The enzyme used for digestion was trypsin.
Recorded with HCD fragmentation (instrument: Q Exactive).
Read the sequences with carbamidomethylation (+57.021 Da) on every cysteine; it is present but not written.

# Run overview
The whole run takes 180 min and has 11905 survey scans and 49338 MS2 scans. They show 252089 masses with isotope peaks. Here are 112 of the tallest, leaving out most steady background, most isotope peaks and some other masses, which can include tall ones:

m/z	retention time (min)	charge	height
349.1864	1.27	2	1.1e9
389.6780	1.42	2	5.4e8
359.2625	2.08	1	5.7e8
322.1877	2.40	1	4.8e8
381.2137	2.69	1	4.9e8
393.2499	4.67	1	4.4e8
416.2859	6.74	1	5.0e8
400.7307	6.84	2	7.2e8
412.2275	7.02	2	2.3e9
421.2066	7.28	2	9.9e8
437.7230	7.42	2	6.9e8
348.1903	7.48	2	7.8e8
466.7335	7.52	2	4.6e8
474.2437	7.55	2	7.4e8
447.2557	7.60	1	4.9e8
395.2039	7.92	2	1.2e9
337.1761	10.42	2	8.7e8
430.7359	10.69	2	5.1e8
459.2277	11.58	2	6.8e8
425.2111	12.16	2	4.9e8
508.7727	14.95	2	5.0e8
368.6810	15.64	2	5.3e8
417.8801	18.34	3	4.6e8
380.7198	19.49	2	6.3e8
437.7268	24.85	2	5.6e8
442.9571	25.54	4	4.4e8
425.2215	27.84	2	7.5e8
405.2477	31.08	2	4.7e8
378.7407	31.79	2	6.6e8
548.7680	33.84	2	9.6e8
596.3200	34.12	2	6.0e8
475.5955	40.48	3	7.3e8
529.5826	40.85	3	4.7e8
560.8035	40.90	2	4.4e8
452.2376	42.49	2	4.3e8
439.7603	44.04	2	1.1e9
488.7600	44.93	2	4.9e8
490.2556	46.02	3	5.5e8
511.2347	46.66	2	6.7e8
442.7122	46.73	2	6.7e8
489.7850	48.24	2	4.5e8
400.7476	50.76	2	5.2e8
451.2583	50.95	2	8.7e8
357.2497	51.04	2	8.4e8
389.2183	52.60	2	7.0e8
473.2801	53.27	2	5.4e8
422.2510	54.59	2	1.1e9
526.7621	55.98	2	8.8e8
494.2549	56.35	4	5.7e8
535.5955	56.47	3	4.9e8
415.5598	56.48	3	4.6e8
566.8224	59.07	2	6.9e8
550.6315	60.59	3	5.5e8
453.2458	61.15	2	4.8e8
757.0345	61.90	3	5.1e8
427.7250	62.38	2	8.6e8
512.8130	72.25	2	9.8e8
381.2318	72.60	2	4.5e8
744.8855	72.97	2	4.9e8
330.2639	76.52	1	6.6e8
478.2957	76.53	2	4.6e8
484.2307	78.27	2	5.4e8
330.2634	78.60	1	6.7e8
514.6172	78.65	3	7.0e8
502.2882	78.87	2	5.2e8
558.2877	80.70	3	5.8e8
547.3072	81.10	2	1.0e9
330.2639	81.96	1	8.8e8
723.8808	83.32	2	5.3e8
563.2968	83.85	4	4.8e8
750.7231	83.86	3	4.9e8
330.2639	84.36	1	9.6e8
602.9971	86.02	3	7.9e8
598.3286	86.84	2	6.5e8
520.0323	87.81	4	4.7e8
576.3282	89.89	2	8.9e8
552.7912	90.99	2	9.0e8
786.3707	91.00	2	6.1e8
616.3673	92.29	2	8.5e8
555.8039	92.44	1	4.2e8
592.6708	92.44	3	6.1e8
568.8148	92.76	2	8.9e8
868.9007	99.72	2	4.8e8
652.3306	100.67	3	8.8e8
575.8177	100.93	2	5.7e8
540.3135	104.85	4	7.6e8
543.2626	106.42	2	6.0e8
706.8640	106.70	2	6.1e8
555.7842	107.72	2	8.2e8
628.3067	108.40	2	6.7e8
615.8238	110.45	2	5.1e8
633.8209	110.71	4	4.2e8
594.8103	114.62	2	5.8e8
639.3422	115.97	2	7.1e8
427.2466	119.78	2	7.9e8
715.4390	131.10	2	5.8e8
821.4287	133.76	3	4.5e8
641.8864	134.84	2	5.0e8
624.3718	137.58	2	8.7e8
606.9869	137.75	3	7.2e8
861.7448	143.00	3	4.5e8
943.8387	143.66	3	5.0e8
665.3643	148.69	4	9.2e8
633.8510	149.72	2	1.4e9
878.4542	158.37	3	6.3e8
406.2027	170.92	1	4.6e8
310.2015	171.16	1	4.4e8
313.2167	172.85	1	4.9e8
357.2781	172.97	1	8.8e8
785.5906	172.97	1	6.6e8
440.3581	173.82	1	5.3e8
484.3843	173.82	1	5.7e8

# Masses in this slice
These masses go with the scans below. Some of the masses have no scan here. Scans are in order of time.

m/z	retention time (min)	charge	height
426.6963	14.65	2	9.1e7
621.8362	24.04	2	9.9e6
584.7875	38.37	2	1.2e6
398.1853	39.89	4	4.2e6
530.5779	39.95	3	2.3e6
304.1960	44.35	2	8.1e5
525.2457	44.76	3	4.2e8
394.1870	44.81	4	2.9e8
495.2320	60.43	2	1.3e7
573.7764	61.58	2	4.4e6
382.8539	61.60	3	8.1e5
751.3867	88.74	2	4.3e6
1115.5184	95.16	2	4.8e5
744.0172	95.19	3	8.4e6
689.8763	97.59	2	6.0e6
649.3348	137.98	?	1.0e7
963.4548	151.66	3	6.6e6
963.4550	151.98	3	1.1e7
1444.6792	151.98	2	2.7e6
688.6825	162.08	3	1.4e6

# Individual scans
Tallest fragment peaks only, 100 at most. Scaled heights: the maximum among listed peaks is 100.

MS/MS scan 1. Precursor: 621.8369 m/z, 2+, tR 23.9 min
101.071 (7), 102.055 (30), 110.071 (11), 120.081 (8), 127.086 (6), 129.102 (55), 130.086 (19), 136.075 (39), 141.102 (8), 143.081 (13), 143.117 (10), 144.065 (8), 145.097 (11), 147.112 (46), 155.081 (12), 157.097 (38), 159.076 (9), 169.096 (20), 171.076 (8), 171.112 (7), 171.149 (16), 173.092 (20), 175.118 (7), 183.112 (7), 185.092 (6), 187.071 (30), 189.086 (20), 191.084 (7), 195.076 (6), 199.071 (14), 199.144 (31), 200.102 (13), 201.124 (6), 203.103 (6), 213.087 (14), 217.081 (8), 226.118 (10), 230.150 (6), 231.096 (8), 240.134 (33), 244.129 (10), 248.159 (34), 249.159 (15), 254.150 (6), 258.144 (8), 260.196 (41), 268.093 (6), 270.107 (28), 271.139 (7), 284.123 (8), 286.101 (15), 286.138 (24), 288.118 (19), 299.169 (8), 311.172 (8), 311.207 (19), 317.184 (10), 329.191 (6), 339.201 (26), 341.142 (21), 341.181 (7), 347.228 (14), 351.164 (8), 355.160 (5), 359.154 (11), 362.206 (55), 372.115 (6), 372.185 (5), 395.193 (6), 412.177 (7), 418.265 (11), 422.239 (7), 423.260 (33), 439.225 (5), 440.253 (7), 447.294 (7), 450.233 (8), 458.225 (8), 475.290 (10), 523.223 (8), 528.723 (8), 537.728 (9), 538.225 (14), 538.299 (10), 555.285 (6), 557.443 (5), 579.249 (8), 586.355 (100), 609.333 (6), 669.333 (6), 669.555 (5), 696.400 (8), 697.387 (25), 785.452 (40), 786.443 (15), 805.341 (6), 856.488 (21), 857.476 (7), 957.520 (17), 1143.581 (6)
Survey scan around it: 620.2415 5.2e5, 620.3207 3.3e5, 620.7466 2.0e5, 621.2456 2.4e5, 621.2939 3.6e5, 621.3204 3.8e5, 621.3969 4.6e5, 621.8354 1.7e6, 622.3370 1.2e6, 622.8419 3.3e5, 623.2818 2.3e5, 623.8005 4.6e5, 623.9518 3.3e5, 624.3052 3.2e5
Peak labels: 101.071 imm Q | 102.055 imm E | 129.102 a2 | 130.086 y1-NH3 | 147.112 y1 | 157.097 b2 | 226.118 internal-TAA-H2O | 230.150 y2-H2O | 240.134 internal-PAA | 244.129 internal-TAA | 248.159 y2 | 258.144 a3 | 270.107 internal-GET-H2O | 271.139 internal-AAQ | 286.138 b3 | 288.118 internal-GET | 339.201 internal-PAAV | 347.228 y3 | 359.154 internal-GETA | 372.185 internal-TAAQ | 418.265 y4 | 458.225 b5 | 586.355 y6 | 696.400 y7-H2O | 697.387 y7-NH3 | 785.452 y8 | 856.488 y9
Top hit: VGETAAQPAAVTK
Posterior probability: 99%
Other candidates: none

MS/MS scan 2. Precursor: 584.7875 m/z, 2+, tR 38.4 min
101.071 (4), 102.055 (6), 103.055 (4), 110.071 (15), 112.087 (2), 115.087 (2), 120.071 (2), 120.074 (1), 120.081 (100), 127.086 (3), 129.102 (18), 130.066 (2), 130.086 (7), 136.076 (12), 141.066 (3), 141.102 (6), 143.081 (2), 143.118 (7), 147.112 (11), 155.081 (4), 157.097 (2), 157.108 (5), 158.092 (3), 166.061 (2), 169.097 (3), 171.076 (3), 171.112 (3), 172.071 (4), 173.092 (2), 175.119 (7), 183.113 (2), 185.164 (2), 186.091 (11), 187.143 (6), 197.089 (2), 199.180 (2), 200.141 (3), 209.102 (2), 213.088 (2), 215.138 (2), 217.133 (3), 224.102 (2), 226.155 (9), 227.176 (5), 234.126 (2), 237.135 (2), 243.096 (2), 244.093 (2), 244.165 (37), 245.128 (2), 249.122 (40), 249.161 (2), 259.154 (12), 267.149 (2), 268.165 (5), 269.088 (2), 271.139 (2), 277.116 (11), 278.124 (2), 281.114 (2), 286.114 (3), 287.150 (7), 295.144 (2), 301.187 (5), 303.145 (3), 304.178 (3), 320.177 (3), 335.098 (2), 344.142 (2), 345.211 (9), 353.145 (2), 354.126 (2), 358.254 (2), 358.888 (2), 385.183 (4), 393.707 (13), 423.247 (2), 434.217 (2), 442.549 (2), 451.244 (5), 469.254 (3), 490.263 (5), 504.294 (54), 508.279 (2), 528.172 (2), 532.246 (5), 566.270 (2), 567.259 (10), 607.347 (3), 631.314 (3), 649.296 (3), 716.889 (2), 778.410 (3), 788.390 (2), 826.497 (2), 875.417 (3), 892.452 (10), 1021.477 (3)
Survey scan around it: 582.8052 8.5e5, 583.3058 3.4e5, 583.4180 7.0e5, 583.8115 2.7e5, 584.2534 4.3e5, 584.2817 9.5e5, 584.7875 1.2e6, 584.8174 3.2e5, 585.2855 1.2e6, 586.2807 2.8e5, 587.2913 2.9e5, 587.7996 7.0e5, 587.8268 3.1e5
Peak labels: 102.055 imm E | 120.081 imm F | 129.102 y1-H2O | 130.086 y1-NH3 | 136.076 imm Y | 147.112 y1 | 172.071 internal-NG | 226.155 y2-H2O | 244.093 internal-EN | 244.165 y2 | 249.122 a2 | 271.139 internal-GNV | 277.116 b2 | 286.114 internal-NGN | 304.178 y5++ | 345.211 y3 | 385.183 internal-NGNV | 490.263 y4-H2O | 508.279 y4 | 607.347 y5 | 778.410 y7 | 875.417 y8-NH3 | 892.452 y8 | 1021.477 y9
Top hit: FENGNVYTPK
Posterior probability: 99%
Other candidates: none

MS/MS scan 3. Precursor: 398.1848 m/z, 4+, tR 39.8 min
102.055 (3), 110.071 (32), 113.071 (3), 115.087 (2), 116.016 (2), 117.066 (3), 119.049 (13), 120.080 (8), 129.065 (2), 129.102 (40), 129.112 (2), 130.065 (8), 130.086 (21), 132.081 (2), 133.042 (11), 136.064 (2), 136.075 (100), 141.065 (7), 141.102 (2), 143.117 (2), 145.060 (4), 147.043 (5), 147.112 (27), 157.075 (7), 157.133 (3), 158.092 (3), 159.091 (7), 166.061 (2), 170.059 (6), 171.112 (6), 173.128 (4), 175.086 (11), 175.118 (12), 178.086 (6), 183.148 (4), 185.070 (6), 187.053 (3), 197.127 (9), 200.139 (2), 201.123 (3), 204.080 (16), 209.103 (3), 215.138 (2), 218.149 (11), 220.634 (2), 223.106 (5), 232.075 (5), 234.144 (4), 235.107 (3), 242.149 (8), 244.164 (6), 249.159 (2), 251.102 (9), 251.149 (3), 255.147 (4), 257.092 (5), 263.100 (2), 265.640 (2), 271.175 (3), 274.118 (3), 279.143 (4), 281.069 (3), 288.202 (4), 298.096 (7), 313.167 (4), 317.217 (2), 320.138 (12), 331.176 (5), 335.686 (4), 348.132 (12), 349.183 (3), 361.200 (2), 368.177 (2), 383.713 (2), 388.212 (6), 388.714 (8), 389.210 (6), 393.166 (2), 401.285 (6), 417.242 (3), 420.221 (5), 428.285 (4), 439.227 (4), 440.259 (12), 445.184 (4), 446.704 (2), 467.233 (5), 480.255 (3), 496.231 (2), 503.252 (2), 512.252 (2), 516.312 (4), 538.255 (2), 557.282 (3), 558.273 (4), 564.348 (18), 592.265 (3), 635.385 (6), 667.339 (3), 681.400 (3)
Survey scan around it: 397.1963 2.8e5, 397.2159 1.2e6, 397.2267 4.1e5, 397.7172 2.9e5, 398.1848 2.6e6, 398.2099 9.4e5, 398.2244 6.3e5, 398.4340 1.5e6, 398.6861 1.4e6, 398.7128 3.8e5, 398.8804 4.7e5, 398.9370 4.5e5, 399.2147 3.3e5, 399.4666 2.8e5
Peak labels: 110.071 imm H | 129.102 y1-H2O | 130.086 y1-NH3 | 133.042 imm C(cam) | 136.075 imm Y | 147.112 y1 | 159.091 imm W | 223.106 a2 | 251.102 b2 | 279.143 y4++ | 331.176 y2-H2O | 335.686 y5++ | 349.183 y2 | 420.221 y3 | 503.252 y8-H2O++ | 512.252 y8++ | 557.282 y4 | 592.265 y9++
Top hit: YSGVCHTDLHAW[+15.9949]K
Posterior probability: 90%
Other candidates: none

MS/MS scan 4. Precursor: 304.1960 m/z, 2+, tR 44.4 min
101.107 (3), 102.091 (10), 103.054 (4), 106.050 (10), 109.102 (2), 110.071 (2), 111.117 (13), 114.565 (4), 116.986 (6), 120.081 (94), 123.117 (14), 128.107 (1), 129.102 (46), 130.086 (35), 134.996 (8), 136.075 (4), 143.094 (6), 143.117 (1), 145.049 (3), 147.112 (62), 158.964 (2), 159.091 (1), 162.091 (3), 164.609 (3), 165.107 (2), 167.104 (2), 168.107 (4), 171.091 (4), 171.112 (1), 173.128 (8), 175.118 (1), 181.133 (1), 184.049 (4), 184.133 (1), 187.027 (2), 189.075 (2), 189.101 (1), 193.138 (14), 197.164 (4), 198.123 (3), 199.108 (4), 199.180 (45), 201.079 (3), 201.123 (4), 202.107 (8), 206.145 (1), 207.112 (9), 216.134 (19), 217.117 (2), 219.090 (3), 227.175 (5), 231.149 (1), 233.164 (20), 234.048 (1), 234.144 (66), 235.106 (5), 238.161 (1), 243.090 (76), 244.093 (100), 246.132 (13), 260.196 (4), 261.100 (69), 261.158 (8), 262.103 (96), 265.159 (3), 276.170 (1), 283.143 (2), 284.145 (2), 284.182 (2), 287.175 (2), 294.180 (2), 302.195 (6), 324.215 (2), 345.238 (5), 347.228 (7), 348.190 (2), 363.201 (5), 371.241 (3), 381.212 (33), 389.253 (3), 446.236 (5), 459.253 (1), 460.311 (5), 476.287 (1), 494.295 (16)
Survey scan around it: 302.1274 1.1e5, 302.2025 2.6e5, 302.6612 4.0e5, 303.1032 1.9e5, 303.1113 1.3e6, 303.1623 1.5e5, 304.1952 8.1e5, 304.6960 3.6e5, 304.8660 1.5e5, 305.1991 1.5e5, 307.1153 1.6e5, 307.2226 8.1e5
Peak labels: -
Top hit: not identified

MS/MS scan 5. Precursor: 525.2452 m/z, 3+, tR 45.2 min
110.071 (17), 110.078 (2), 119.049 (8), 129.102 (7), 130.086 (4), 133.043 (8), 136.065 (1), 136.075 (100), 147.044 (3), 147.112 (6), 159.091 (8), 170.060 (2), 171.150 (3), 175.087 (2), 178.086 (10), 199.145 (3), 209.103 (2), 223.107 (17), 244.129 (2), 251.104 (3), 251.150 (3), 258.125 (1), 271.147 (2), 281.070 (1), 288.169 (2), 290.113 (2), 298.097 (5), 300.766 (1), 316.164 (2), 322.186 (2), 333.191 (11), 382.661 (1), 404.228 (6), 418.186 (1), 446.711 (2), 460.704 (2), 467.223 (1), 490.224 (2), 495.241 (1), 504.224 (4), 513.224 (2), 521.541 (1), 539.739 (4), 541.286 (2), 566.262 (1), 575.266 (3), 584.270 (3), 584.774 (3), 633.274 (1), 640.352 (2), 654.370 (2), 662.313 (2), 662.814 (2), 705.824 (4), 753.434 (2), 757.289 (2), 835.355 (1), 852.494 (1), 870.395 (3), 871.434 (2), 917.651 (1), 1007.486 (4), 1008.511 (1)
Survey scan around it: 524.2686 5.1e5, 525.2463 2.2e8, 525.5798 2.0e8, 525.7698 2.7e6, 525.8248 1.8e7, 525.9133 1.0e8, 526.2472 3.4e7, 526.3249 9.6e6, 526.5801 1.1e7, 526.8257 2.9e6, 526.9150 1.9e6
Relative to scan 3, this peptide measures about 16.00 Da lighter. The peaks in common include scan 3's b2 and y1. Moved by the same mass, divided by the ion's charge: scan 3's y2 to 333.191, y3 to 404.228, y4 to 541.286, y4++ to 271.147, y9++ to 584.270.
Peak labels: 110.071 imm H | 129.102 y1-H2O | 130.086 y1-NH3 | 133.043 imm C(cam) | 136.075 imm Y | 147.112 y1 | 159.091 imm W | 209.103 internal-HA | 223.107 a2 | 244.129 internal-SGV | 251.104 b2 | 251.150 internal-LH | 258.125 internal-AW | 271.147 y4++ | 290.113 b3-H2O | 298.097 internal-CH | 316.164 y2-NH3 | 322.186 internal-LHA | 333.191 y2 | 404.228 y3 | 467.223 internal-HTDL | 541.286 y4 | 575.266 y9-H2O++ | 584.270 y9++ | 584.774 y9++ M+1 | 654.370 y5 | 662.313 y11++ | 662.814 y11++ M+1 | 705.824 y12++
Top hit: YSGVCHTDLHAWK
Posterior probability: 99%
Other candidates: none

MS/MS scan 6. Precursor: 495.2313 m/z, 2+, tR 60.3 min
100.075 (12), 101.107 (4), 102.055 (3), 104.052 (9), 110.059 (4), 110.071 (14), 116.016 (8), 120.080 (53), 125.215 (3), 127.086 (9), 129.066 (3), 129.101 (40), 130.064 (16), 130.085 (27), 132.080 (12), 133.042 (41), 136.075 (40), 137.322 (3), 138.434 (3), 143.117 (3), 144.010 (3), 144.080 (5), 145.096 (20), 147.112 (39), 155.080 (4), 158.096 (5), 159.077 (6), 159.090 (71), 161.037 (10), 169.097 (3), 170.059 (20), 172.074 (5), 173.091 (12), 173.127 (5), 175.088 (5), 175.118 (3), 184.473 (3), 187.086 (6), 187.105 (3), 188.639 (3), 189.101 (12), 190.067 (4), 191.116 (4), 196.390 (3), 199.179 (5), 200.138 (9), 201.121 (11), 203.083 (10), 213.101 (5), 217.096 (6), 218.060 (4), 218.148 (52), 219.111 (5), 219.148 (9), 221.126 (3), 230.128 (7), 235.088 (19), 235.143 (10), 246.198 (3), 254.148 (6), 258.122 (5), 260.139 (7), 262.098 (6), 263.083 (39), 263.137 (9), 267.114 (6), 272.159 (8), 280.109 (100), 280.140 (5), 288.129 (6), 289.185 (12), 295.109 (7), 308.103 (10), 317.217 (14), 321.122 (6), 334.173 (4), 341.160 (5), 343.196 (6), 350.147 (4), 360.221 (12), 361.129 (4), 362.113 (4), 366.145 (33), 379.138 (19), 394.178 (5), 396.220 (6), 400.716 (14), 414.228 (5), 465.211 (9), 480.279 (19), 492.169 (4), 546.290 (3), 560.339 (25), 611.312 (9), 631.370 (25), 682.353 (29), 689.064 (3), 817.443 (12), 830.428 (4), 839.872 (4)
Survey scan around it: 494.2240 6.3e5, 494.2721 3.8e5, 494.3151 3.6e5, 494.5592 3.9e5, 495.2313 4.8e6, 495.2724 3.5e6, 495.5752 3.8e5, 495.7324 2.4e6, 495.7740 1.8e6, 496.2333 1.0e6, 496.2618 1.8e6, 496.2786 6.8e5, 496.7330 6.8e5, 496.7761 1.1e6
Peak labels: 101.107 imm K | 104.052 imm M | 120.080 imm F | 129.101 y1-H2O | 130.085 y1-NH3 | 133.042 a1 | 136.075 imm Y | 147.112 y1 | 200.138 y2-H2O | 201.121 y2-NH3 | 218.148 y2 | 280.109 a2 | 308.103 b2 | 317.217 y3 | 334.173 internal-YVA | 361.129 b3-H2O | 366.145 internal-AMY | 379.138 b3 | 394.178 internal-MYV | 465.211 internal-AMYV | 480.279 y4 | 492.169 b4-H2O | 611.312 y5 | 682.353 y6
Top hit: CFAMYVAK
Posterior probability: 99%
Other candidates: none

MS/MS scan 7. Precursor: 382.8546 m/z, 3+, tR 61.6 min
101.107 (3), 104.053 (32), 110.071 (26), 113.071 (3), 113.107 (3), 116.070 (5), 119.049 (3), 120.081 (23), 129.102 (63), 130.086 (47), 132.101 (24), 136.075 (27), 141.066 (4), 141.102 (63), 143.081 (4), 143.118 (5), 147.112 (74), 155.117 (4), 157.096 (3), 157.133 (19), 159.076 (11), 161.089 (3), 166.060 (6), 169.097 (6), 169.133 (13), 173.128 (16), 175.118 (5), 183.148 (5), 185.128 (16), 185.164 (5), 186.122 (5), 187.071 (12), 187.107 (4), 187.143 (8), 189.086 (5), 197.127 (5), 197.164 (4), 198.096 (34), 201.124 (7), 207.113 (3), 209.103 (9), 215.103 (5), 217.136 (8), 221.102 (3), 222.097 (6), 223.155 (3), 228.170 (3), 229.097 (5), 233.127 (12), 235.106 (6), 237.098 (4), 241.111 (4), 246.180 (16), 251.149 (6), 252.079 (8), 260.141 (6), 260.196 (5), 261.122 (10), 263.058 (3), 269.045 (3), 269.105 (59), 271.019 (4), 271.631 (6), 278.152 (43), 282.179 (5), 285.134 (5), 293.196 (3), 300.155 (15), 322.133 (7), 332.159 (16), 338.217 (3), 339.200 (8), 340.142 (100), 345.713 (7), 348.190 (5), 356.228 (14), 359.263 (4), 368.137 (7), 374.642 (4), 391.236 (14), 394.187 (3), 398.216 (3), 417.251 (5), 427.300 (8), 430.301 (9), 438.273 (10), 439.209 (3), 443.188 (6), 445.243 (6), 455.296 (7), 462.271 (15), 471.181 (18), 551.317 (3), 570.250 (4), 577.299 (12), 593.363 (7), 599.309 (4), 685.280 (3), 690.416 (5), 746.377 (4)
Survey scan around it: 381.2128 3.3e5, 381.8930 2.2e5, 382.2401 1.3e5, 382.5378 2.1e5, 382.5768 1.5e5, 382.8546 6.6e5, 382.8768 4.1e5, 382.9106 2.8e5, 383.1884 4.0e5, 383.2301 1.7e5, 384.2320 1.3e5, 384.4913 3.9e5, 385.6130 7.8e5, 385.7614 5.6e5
Peak labels: 101.107 imm K | 104.053 imm M | 110.071 imm H | 129.102 y1-H2O | 130.086 y1-NH3 | 147.112 y1 | 241.111 a2 | 260.141 y2-H2O | 261.122 y2-NH3 | 269.105 b2 | 278.152 y2 | 300.155 internal-DAL | 322.133 b3-H2O | 340.142 b3 | 391.236 y3 | 439.209 internal-HAMV | 443.188 a4 | 445.243 y4-NH3 | 462.271 y4 | 471.181 b4 | 570.250 b5 | 577.299 y5 | 685.280 b6
Top hit: MHAMVDALMK
Posterior probability: 99%
Other candidates: none

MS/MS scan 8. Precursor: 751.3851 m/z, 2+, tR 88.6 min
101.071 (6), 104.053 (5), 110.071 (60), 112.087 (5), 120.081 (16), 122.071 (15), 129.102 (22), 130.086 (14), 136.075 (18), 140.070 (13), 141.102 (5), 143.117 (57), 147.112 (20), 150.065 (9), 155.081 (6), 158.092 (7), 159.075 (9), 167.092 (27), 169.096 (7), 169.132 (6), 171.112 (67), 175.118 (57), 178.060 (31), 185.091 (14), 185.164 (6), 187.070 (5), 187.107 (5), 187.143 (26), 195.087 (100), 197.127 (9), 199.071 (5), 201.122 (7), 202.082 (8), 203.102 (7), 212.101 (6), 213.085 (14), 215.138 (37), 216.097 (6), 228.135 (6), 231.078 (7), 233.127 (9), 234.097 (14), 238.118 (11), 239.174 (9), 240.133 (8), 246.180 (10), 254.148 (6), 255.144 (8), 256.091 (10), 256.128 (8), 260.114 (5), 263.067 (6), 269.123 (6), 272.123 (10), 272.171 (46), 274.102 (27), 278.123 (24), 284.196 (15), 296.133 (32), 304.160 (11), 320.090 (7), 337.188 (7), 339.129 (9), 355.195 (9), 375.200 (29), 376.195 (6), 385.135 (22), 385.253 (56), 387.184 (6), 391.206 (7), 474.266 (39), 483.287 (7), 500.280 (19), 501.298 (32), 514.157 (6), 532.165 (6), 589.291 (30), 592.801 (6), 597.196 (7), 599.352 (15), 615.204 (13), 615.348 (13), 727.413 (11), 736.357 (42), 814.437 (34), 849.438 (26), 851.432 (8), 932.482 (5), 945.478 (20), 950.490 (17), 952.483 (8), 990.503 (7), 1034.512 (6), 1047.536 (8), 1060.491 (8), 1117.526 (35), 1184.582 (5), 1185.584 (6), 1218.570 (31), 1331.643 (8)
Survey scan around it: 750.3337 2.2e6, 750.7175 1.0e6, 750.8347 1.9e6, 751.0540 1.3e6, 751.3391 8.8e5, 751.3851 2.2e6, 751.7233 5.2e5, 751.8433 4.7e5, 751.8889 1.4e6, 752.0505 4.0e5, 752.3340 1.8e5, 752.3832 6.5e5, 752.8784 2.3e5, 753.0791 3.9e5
Peak labels: 101.071 imm Q | 104.053 imm M | 112.087 imm R-NH3 | 143.117 a2 | 158.092 y1-NH3 | 171.112 b2 | 175.118 y1 | 255.144 y2-NH3 | 256.091 internal-TGD-H2O | 272.171 y2 | 274.102 internal-TGD | 284.196 b3 | 385.253 y3 | 387.184 internal-ITGD | 500.280 y4 | 599.352 y5 | 727.413 y6 | 814.437 y7 | 945.478 y8 | 1060.491 y9 | 1117.526 b11 | 1218.570 y11 | 1331.643 y12
Top hit: AVITGDMSQVDLPR
Posterior probability: 99%
Other candidates: none

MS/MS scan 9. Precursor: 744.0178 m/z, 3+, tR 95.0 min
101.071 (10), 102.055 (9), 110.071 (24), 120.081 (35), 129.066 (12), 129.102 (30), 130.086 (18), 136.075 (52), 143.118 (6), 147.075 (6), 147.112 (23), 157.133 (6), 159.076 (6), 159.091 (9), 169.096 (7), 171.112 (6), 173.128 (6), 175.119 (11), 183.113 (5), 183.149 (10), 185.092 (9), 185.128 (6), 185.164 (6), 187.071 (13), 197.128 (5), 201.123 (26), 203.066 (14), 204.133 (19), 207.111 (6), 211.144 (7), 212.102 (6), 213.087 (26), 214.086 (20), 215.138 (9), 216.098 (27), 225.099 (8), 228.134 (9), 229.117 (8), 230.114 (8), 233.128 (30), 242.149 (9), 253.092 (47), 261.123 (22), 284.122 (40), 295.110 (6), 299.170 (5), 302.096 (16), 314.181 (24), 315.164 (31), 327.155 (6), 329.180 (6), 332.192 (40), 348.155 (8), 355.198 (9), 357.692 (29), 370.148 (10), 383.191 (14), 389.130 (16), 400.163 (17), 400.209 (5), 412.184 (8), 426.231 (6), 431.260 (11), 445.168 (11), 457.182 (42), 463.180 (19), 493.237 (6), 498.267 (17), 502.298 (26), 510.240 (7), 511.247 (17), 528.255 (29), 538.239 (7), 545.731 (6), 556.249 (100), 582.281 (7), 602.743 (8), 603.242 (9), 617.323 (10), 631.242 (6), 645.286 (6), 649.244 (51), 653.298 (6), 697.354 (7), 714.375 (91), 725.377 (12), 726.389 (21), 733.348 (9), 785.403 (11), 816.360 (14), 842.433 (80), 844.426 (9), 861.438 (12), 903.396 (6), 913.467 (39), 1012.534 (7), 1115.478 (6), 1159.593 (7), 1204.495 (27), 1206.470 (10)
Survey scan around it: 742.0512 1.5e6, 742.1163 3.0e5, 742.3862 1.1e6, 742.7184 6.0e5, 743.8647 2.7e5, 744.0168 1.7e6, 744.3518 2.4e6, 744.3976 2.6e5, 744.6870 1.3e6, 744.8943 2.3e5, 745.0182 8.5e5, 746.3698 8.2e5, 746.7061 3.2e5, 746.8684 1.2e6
Peak labels: 101.071 imm Q | 110.071 imm H | 120.081 imm F | 129.066 internal-AG | 129.102 y1-H2O | 130.086 y1-NH3 | 136.075 imm Y | 143.118 internal-AV-CO | 147.112 y1 | 157.133 internal-IA-CO | 159.076 internal-DA-CO | 169.096 internal-AP | 171.112 internal-AV | 185.092 internal-PD-CO | 185.128 internal-IA | 187.071 internal-DA | 197.128 internal-VP | 201.123 internal-DI-CO | 203.066 internal-SD | 204.133 y2 | 213.087 internal-PD | 225.099 a2 | 228.134 internal-VQ | 229.117 internal-DI | 233.128 internal-PY-CO | 242.149 internal-IAG | 253.092 b2 | 261.123 internal-PY | 284.122 internal-APD | 299.170 internal-AVQ | 302.096 internal-DAD | 314.181 y3-H2O | 315.164 y3-NH3 | 327.155 b6++ | 332.192 y3 | 348.155 internal-PYS | 357.692 y7++ | 383.191 internal-PDAV | 389.130 internal-SDAD | 400.163 b3 | 431.260 y4 | 457.182 b4 | 463.180 internal-PYSD | 502.298 y5 | 511.247 internal-PDAVQ | 528.255 a5 | 538.239 b5-H2O | 556.249 b5 | 602.743 b11++ | 603.242 b11++ M+1 | 617.323 y6 | 649.244 internal-PYSDAD | 653.298 b6 | 697.354 y7-NH3 | 714.375 y7 | 816.360 b7 | 842.433 y9 | 903.396 b8 | 913.467 y10 | 1204.495 b11
Top hit: DHFGVPYSDADIAGAPDAVQGK
Posterior probability: 99%
Other candidates: none

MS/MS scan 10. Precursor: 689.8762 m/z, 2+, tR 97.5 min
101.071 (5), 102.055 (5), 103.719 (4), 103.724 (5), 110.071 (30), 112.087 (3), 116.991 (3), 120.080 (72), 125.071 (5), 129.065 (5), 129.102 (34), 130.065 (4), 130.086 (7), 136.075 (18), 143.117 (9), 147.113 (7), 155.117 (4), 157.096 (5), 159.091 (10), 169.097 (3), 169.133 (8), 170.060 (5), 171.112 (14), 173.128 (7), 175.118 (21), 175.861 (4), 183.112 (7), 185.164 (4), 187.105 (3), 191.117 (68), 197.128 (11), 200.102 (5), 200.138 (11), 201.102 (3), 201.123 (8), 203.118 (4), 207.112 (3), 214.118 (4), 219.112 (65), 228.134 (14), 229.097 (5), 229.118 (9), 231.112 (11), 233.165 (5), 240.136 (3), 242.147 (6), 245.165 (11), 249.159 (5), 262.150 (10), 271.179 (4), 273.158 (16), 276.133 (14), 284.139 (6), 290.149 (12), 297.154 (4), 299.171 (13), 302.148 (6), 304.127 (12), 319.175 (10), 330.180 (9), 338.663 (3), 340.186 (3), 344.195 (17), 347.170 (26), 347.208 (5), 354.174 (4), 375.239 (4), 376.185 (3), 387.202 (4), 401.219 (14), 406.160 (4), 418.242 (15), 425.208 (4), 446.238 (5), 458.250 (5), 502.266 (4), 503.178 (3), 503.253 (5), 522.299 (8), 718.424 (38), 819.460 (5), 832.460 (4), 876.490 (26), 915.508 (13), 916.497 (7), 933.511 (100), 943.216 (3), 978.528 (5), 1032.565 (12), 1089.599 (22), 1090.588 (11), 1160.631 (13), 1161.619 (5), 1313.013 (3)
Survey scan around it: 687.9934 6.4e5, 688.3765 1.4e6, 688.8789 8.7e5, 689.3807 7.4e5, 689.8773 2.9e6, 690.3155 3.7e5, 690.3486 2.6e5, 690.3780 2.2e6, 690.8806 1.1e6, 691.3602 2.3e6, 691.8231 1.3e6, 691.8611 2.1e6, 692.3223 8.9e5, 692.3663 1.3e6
Peak labels: 101.071 internal-AG-CO | 112.087 imm R-NH3 | 120.080 imm F | 129.065 internal-AG | 129.102 internal-GV-CO | 157.096 internal-GV | 169.133 internal-PV-CO | 173.128 internal-IS-CO | 175.118 y1 | 183.112 internal-IS-H2O | 191.117 a2 | 197.128 internal-PV | 201.102 b2-H2O | 201.123 internal-IS | 214.118 internal-GVG | 219.112 b2 | 228.134 internal-AGV | 262.150 y2 | 276.133 internal-FAG | 290.149 b3 | 319.175 a4 | 344.195 internal-PVF | 347.170 b4 | 418.242 a5 | 446.238 b5 | 458.250 y9-H2O++ | 522.299 y4 | 718.424 y6 | 876.490 y8 | 915.508 y9-H2O | 933.511 y9 | 1089.599 y11 | 1160.631 y12
Top hit: AFAGVGGTPVFISR
Posterior probability: 99%
Other candidates: none

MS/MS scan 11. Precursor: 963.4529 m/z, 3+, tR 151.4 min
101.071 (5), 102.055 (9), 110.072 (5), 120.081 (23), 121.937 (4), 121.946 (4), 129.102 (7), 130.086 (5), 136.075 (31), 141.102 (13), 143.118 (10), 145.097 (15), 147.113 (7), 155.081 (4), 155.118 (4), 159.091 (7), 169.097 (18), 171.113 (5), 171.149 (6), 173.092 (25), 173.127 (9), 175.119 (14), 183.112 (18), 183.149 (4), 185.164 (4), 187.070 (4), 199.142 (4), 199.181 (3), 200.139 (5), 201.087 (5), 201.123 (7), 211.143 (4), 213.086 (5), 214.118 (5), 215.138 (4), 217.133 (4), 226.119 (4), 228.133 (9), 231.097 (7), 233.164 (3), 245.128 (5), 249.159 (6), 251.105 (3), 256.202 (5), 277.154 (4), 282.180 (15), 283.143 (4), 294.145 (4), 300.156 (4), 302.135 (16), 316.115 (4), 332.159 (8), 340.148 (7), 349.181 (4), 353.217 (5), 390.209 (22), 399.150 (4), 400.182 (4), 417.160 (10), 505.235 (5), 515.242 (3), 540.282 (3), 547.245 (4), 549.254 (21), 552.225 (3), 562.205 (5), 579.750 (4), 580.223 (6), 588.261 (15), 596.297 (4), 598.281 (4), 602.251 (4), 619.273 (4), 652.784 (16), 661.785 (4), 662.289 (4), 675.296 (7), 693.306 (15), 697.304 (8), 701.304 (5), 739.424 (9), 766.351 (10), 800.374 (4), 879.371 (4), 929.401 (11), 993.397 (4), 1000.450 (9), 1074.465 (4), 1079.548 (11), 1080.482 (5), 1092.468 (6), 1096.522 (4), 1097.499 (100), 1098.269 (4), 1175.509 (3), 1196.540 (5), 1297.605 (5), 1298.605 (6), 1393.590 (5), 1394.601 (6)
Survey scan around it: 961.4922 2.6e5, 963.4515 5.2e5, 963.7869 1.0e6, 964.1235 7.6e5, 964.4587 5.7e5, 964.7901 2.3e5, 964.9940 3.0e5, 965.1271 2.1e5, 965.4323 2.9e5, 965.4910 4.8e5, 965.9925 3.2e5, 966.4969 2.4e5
Peak labels: 101.071 imm Q | 102.055 imm E | 120.081 imm F | 136.075 imm Y | 141.102 internal-PA-CO | 143.118 internal-LG-CO | 145.097 a2 | 155.081 b2-H2O | 169.097 internal-PA | 171.113 internal-LG | 171.149 internal-VV-CO | 173.092 b2 | 173.127 internal-VT-CO | 175.119 y1 | 183.112 internal-VT-H2O | 187.070 internal-GE | 199.142 internal-VV | 201.087 internal-AE | 201.123 internal-VT | 213.086 internal-TE-H2O | 214.118 internal-NV | 231.097 internal-TE | 249.159 internal-YL-CO | 277.154 internal-YL | 300.156 internal-LGE | 302.135 b3 | 316.115 internal-AED | 332.159 internal-PAY | 390.209 y3 | 399.150 b4-H2O | 400.182 internal-GENV | 417.160 b4 | 505.235 y4 | 549.254 y9++ | 552.225 a5 | 580.223 b5 | 602.251 y5-NH3 | 619.273 y5 | 675.296 b6-H2O | 693.306 b6 | 766.351 y6 | 879.371 b8 | 929.401 y7 | 1000.450 y8 | 1074.465 b10-H2O | 1080.482 y9-NH3 | 1097.499 y9 | 1175.509 b11-H2O | 1297.605 y11 | 1298.605 y11 M+1
Top hit: TAEDYLGENVTEAVVTVPAYFNDSQR
Posterior probability: 99%
Other candidates: none

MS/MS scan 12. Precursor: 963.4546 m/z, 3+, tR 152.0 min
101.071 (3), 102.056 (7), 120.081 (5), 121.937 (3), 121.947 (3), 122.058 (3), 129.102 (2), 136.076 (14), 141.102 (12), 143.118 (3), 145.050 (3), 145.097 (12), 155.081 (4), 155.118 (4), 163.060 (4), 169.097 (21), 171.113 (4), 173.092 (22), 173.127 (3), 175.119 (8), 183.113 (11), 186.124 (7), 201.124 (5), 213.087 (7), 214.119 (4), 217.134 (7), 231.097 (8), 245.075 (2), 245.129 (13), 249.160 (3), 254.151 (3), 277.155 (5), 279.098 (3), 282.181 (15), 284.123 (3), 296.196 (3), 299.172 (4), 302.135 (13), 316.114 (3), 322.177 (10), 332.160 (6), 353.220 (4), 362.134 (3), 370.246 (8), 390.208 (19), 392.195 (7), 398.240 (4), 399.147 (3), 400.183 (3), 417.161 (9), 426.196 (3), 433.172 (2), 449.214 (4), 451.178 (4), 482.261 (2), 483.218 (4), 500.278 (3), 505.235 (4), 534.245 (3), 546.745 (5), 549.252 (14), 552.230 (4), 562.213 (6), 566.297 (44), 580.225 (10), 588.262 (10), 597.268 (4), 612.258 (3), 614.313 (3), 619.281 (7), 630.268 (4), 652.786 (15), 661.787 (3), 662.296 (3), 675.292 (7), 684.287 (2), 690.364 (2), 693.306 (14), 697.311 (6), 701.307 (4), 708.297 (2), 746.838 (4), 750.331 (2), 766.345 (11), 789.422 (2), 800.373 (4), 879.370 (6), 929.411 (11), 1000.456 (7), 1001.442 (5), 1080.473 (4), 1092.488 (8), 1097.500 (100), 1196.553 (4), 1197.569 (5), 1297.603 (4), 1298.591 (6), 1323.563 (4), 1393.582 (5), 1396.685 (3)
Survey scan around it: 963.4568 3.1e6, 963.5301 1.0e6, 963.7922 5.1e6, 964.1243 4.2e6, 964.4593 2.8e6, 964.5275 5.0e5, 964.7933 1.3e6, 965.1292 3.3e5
The same precursor as scan 11. The peaks in common include that scan's y4, y5, y6, y7, y8, y9, y9++ and y11.
Peak labels: 101.071 imm Q | 102.056 imm E | 120.081 imm F | 136.076 imm Y | 141.102 internal-PA-CO | 143.118 internal-LG-CO | 145.097 a2 | 155.081 b2-H2O | 169.097 internal-PA | 171.113 internal-LG | 173.092 b2 | 173.127 internal-VT-CO | 175.119 y1 | 183.113 internal-VT-H2O | 186.124 internal-NV-CO | 201.124 internal-VT | 213.087 internal-TE-H2O | 214.119 internal-NV | 231.097 internal-TE | 245.075 internal-ED | 249.160 internal-YL-CO | 277.155 internal-YL | 279.098 internal-DY | 284.123 b3-H2O | 302.135 b3 | 316.114 internal-AED | 332.160 internal-PAY | 390.208 y3 | 399.147 b4-H2O | 400.183 internal-GENV | 417.161 b4 | 505.235 y4 | 549.252 y9++ | 552.230 a5 | 562.213 b5-H2O | 580.225 b5 | 619.281 y5 | 675.292 b6-H2O | 693.306 b6 | 708.297 internal-PAYFND | 750.331 b7 | 766.345 y6 | 879.370 b8 | 929.411 y7 | 1000.456 y8 | 1080.473 y9-NH3 | 1092.488 b10 | 1097.500 y9 | 1196.553 y10 | 1297.603 y11 | 1396.685 y12
Top hit: TAEDYLGENVTEAVVTVPAYFNDSQR
Posterior probability: 99%
Other candidates: none

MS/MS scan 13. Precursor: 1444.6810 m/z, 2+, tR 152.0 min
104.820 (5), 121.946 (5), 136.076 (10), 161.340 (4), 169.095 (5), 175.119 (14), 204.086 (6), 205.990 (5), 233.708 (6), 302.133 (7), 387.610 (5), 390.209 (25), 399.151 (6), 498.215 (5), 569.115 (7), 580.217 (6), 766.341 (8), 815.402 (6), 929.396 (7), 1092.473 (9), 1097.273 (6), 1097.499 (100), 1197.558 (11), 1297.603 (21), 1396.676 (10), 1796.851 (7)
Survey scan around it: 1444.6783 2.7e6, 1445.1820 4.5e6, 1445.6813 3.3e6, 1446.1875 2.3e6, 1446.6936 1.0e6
The same neutral mass as scan 12, in a different charge state and at about the same time. Recurring here: scan 12's b10, y1, y3, y6, y7, y9, y11 and y12.
Peak labels: 136.076 imm Y | 169.095 internal-PA | 175.119 y1 | 302.133 b3 | 390.209 y3 | 399.151 b4-H2O | 580.217 b5 | 766.341 y6 | 929.396 y7 | 1092.473 b10 | 1097.499 y9 | 1297.603 y11 | 1396.676 y12 | 1796.851 y16
Top hit: TAEDYLGENVTEAVVTVPAYFNDSQR
Posterior probability: 90%
Other candidates: none

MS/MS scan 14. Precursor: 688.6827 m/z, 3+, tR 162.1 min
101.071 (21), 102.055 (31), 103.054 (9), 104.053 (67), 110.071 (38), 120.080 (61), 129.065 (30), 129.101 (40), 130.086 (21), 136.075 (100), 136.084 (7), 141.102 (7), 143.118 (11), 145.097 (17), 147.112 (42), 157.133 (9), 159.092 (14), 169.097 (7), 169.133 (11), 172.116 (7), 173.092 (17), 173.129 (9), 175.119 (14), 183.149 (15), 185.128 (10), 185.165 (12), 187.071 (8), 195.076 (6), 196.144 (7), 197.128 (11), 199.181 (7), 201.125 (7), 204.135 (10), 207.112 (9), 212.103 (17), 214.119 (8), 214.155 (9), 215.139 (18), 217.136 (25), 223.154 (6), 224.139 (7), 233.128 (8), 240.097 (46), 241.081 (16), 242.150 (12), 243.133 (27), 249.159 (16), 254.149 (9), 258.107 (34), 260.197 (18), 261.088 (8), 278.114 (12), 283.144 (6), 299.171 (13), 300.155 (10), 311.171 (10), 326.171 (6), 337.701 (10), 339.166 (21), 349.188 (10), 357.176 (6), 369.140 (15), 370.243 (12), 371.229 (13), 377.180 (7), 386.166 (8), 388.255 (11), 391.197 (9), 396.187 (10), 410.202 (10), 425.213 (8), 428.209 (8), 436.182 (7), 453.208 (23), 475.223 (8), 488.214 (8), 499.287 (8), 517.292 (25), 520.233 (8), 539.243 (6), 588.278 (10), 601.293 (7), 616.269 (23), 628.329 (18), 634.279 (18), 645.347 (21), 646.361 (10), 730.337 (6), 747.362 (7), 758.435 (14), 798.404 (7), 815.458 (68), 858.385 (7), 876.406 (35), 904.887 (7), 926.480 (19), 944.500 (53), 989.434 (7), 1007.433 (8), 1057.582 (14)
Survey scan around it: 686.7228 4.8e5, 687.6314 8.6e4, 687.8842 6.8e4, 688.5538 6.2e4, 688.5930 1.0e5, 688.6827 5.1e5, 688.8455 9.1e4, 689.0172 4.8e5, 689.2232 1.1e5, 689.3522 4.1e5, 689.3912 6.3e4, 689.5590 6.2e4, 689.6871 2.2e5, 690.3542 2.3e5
Peak labels: 101.071 imm Q | 102.055 a1 | 104.053 imm M | 129.101 y1-H2O | 130.086 y1-NH3 | 136.075 imm Y | 147.112 y1 | 187.071 internal-EG | 214.119 internal-VGG | 214.155 internal-LQ-CO | 215.139 internal-IE-CO | 240.097 b2-H2O | 241.081 b2-NH3 | 242.150 internal-LQ | 243.133 internal-IE | 258.107 b2 | 260.197 y2 | 261.088 internal-EM | 278.114 internal-GGY | 299.171 internal-GLQ | 300.155 internal-IEG | 339.166 b3-H2O | 357.176 b3 | 370.243 y3-H2O | 371.229 y3-NH3 | 377.180 internal-VGGY | 386.166 internal-QEQ | 388.255 y3 | 391.197 internal-GGYI | 396.187 b4-H2O | 428.209 internal-EGLQ | 453.208 b5-H2O | 499.287 y4-H2O | 517.292 y4 | 616.269 b6-H2O | 628.329 y5-NH3 | 634.279 b6 | 645.347 y5 | 730.337 b7-NH3 | 747.362 b7 | 758.435 y6 | 815.458 y7 | 858.385 b8-H2O | 876.406 b8 | 926.480 y8-H2O | 944.500 y8 | 989.434 b9-H2O | 1007.433 b9 | 1057.582 y9
Top hit: EQVGGYIEMIEGLQEQLK
Posterior probability: 99%
Other candidates: none

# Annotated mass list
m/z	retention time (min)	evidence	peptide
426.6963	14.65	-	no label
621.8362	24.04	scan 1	VGETAAQPAAVTK
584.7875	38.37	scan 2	FENGNVYTPK
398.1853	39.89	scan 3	YSGVCHTDLHAW[+15.9949]K
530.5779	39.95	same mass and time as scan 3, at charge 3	YSGVCHTDLHAW[+15.9949]K
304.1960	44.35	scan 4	no label
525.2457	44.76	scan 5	YSGVCHTDLHAWK
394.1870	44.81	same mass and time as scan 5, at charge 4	YSGVCHTDLHAWK
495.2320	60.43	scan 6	CFAMYVAK
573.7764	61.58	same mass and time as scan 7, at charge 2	MHAMVDALMK
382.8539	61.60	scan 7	MHAMVDALMK
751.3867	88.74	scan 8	AVITGDMSQVDLPR
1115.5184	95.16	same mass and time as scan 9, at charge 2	DHFGVPYSDADIAGAPDAVQGK
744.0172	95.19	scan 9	DHFGVPYSDADIAGAPDAVQGK
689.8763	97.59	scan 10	AFAGVGGTPVFISR
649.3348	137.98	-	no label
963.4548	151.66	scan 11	TAEDYLGENVTEAVVTVPAYFNDSQR
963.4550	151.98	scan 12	TAEDYLGENVTEAVVTVPAYFNDSQR
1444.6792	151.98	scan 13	TAEDYLGENVTEAVVTVPAYFNDSQR
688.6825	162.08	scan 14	EQVGGYIEMIEGLQEQLK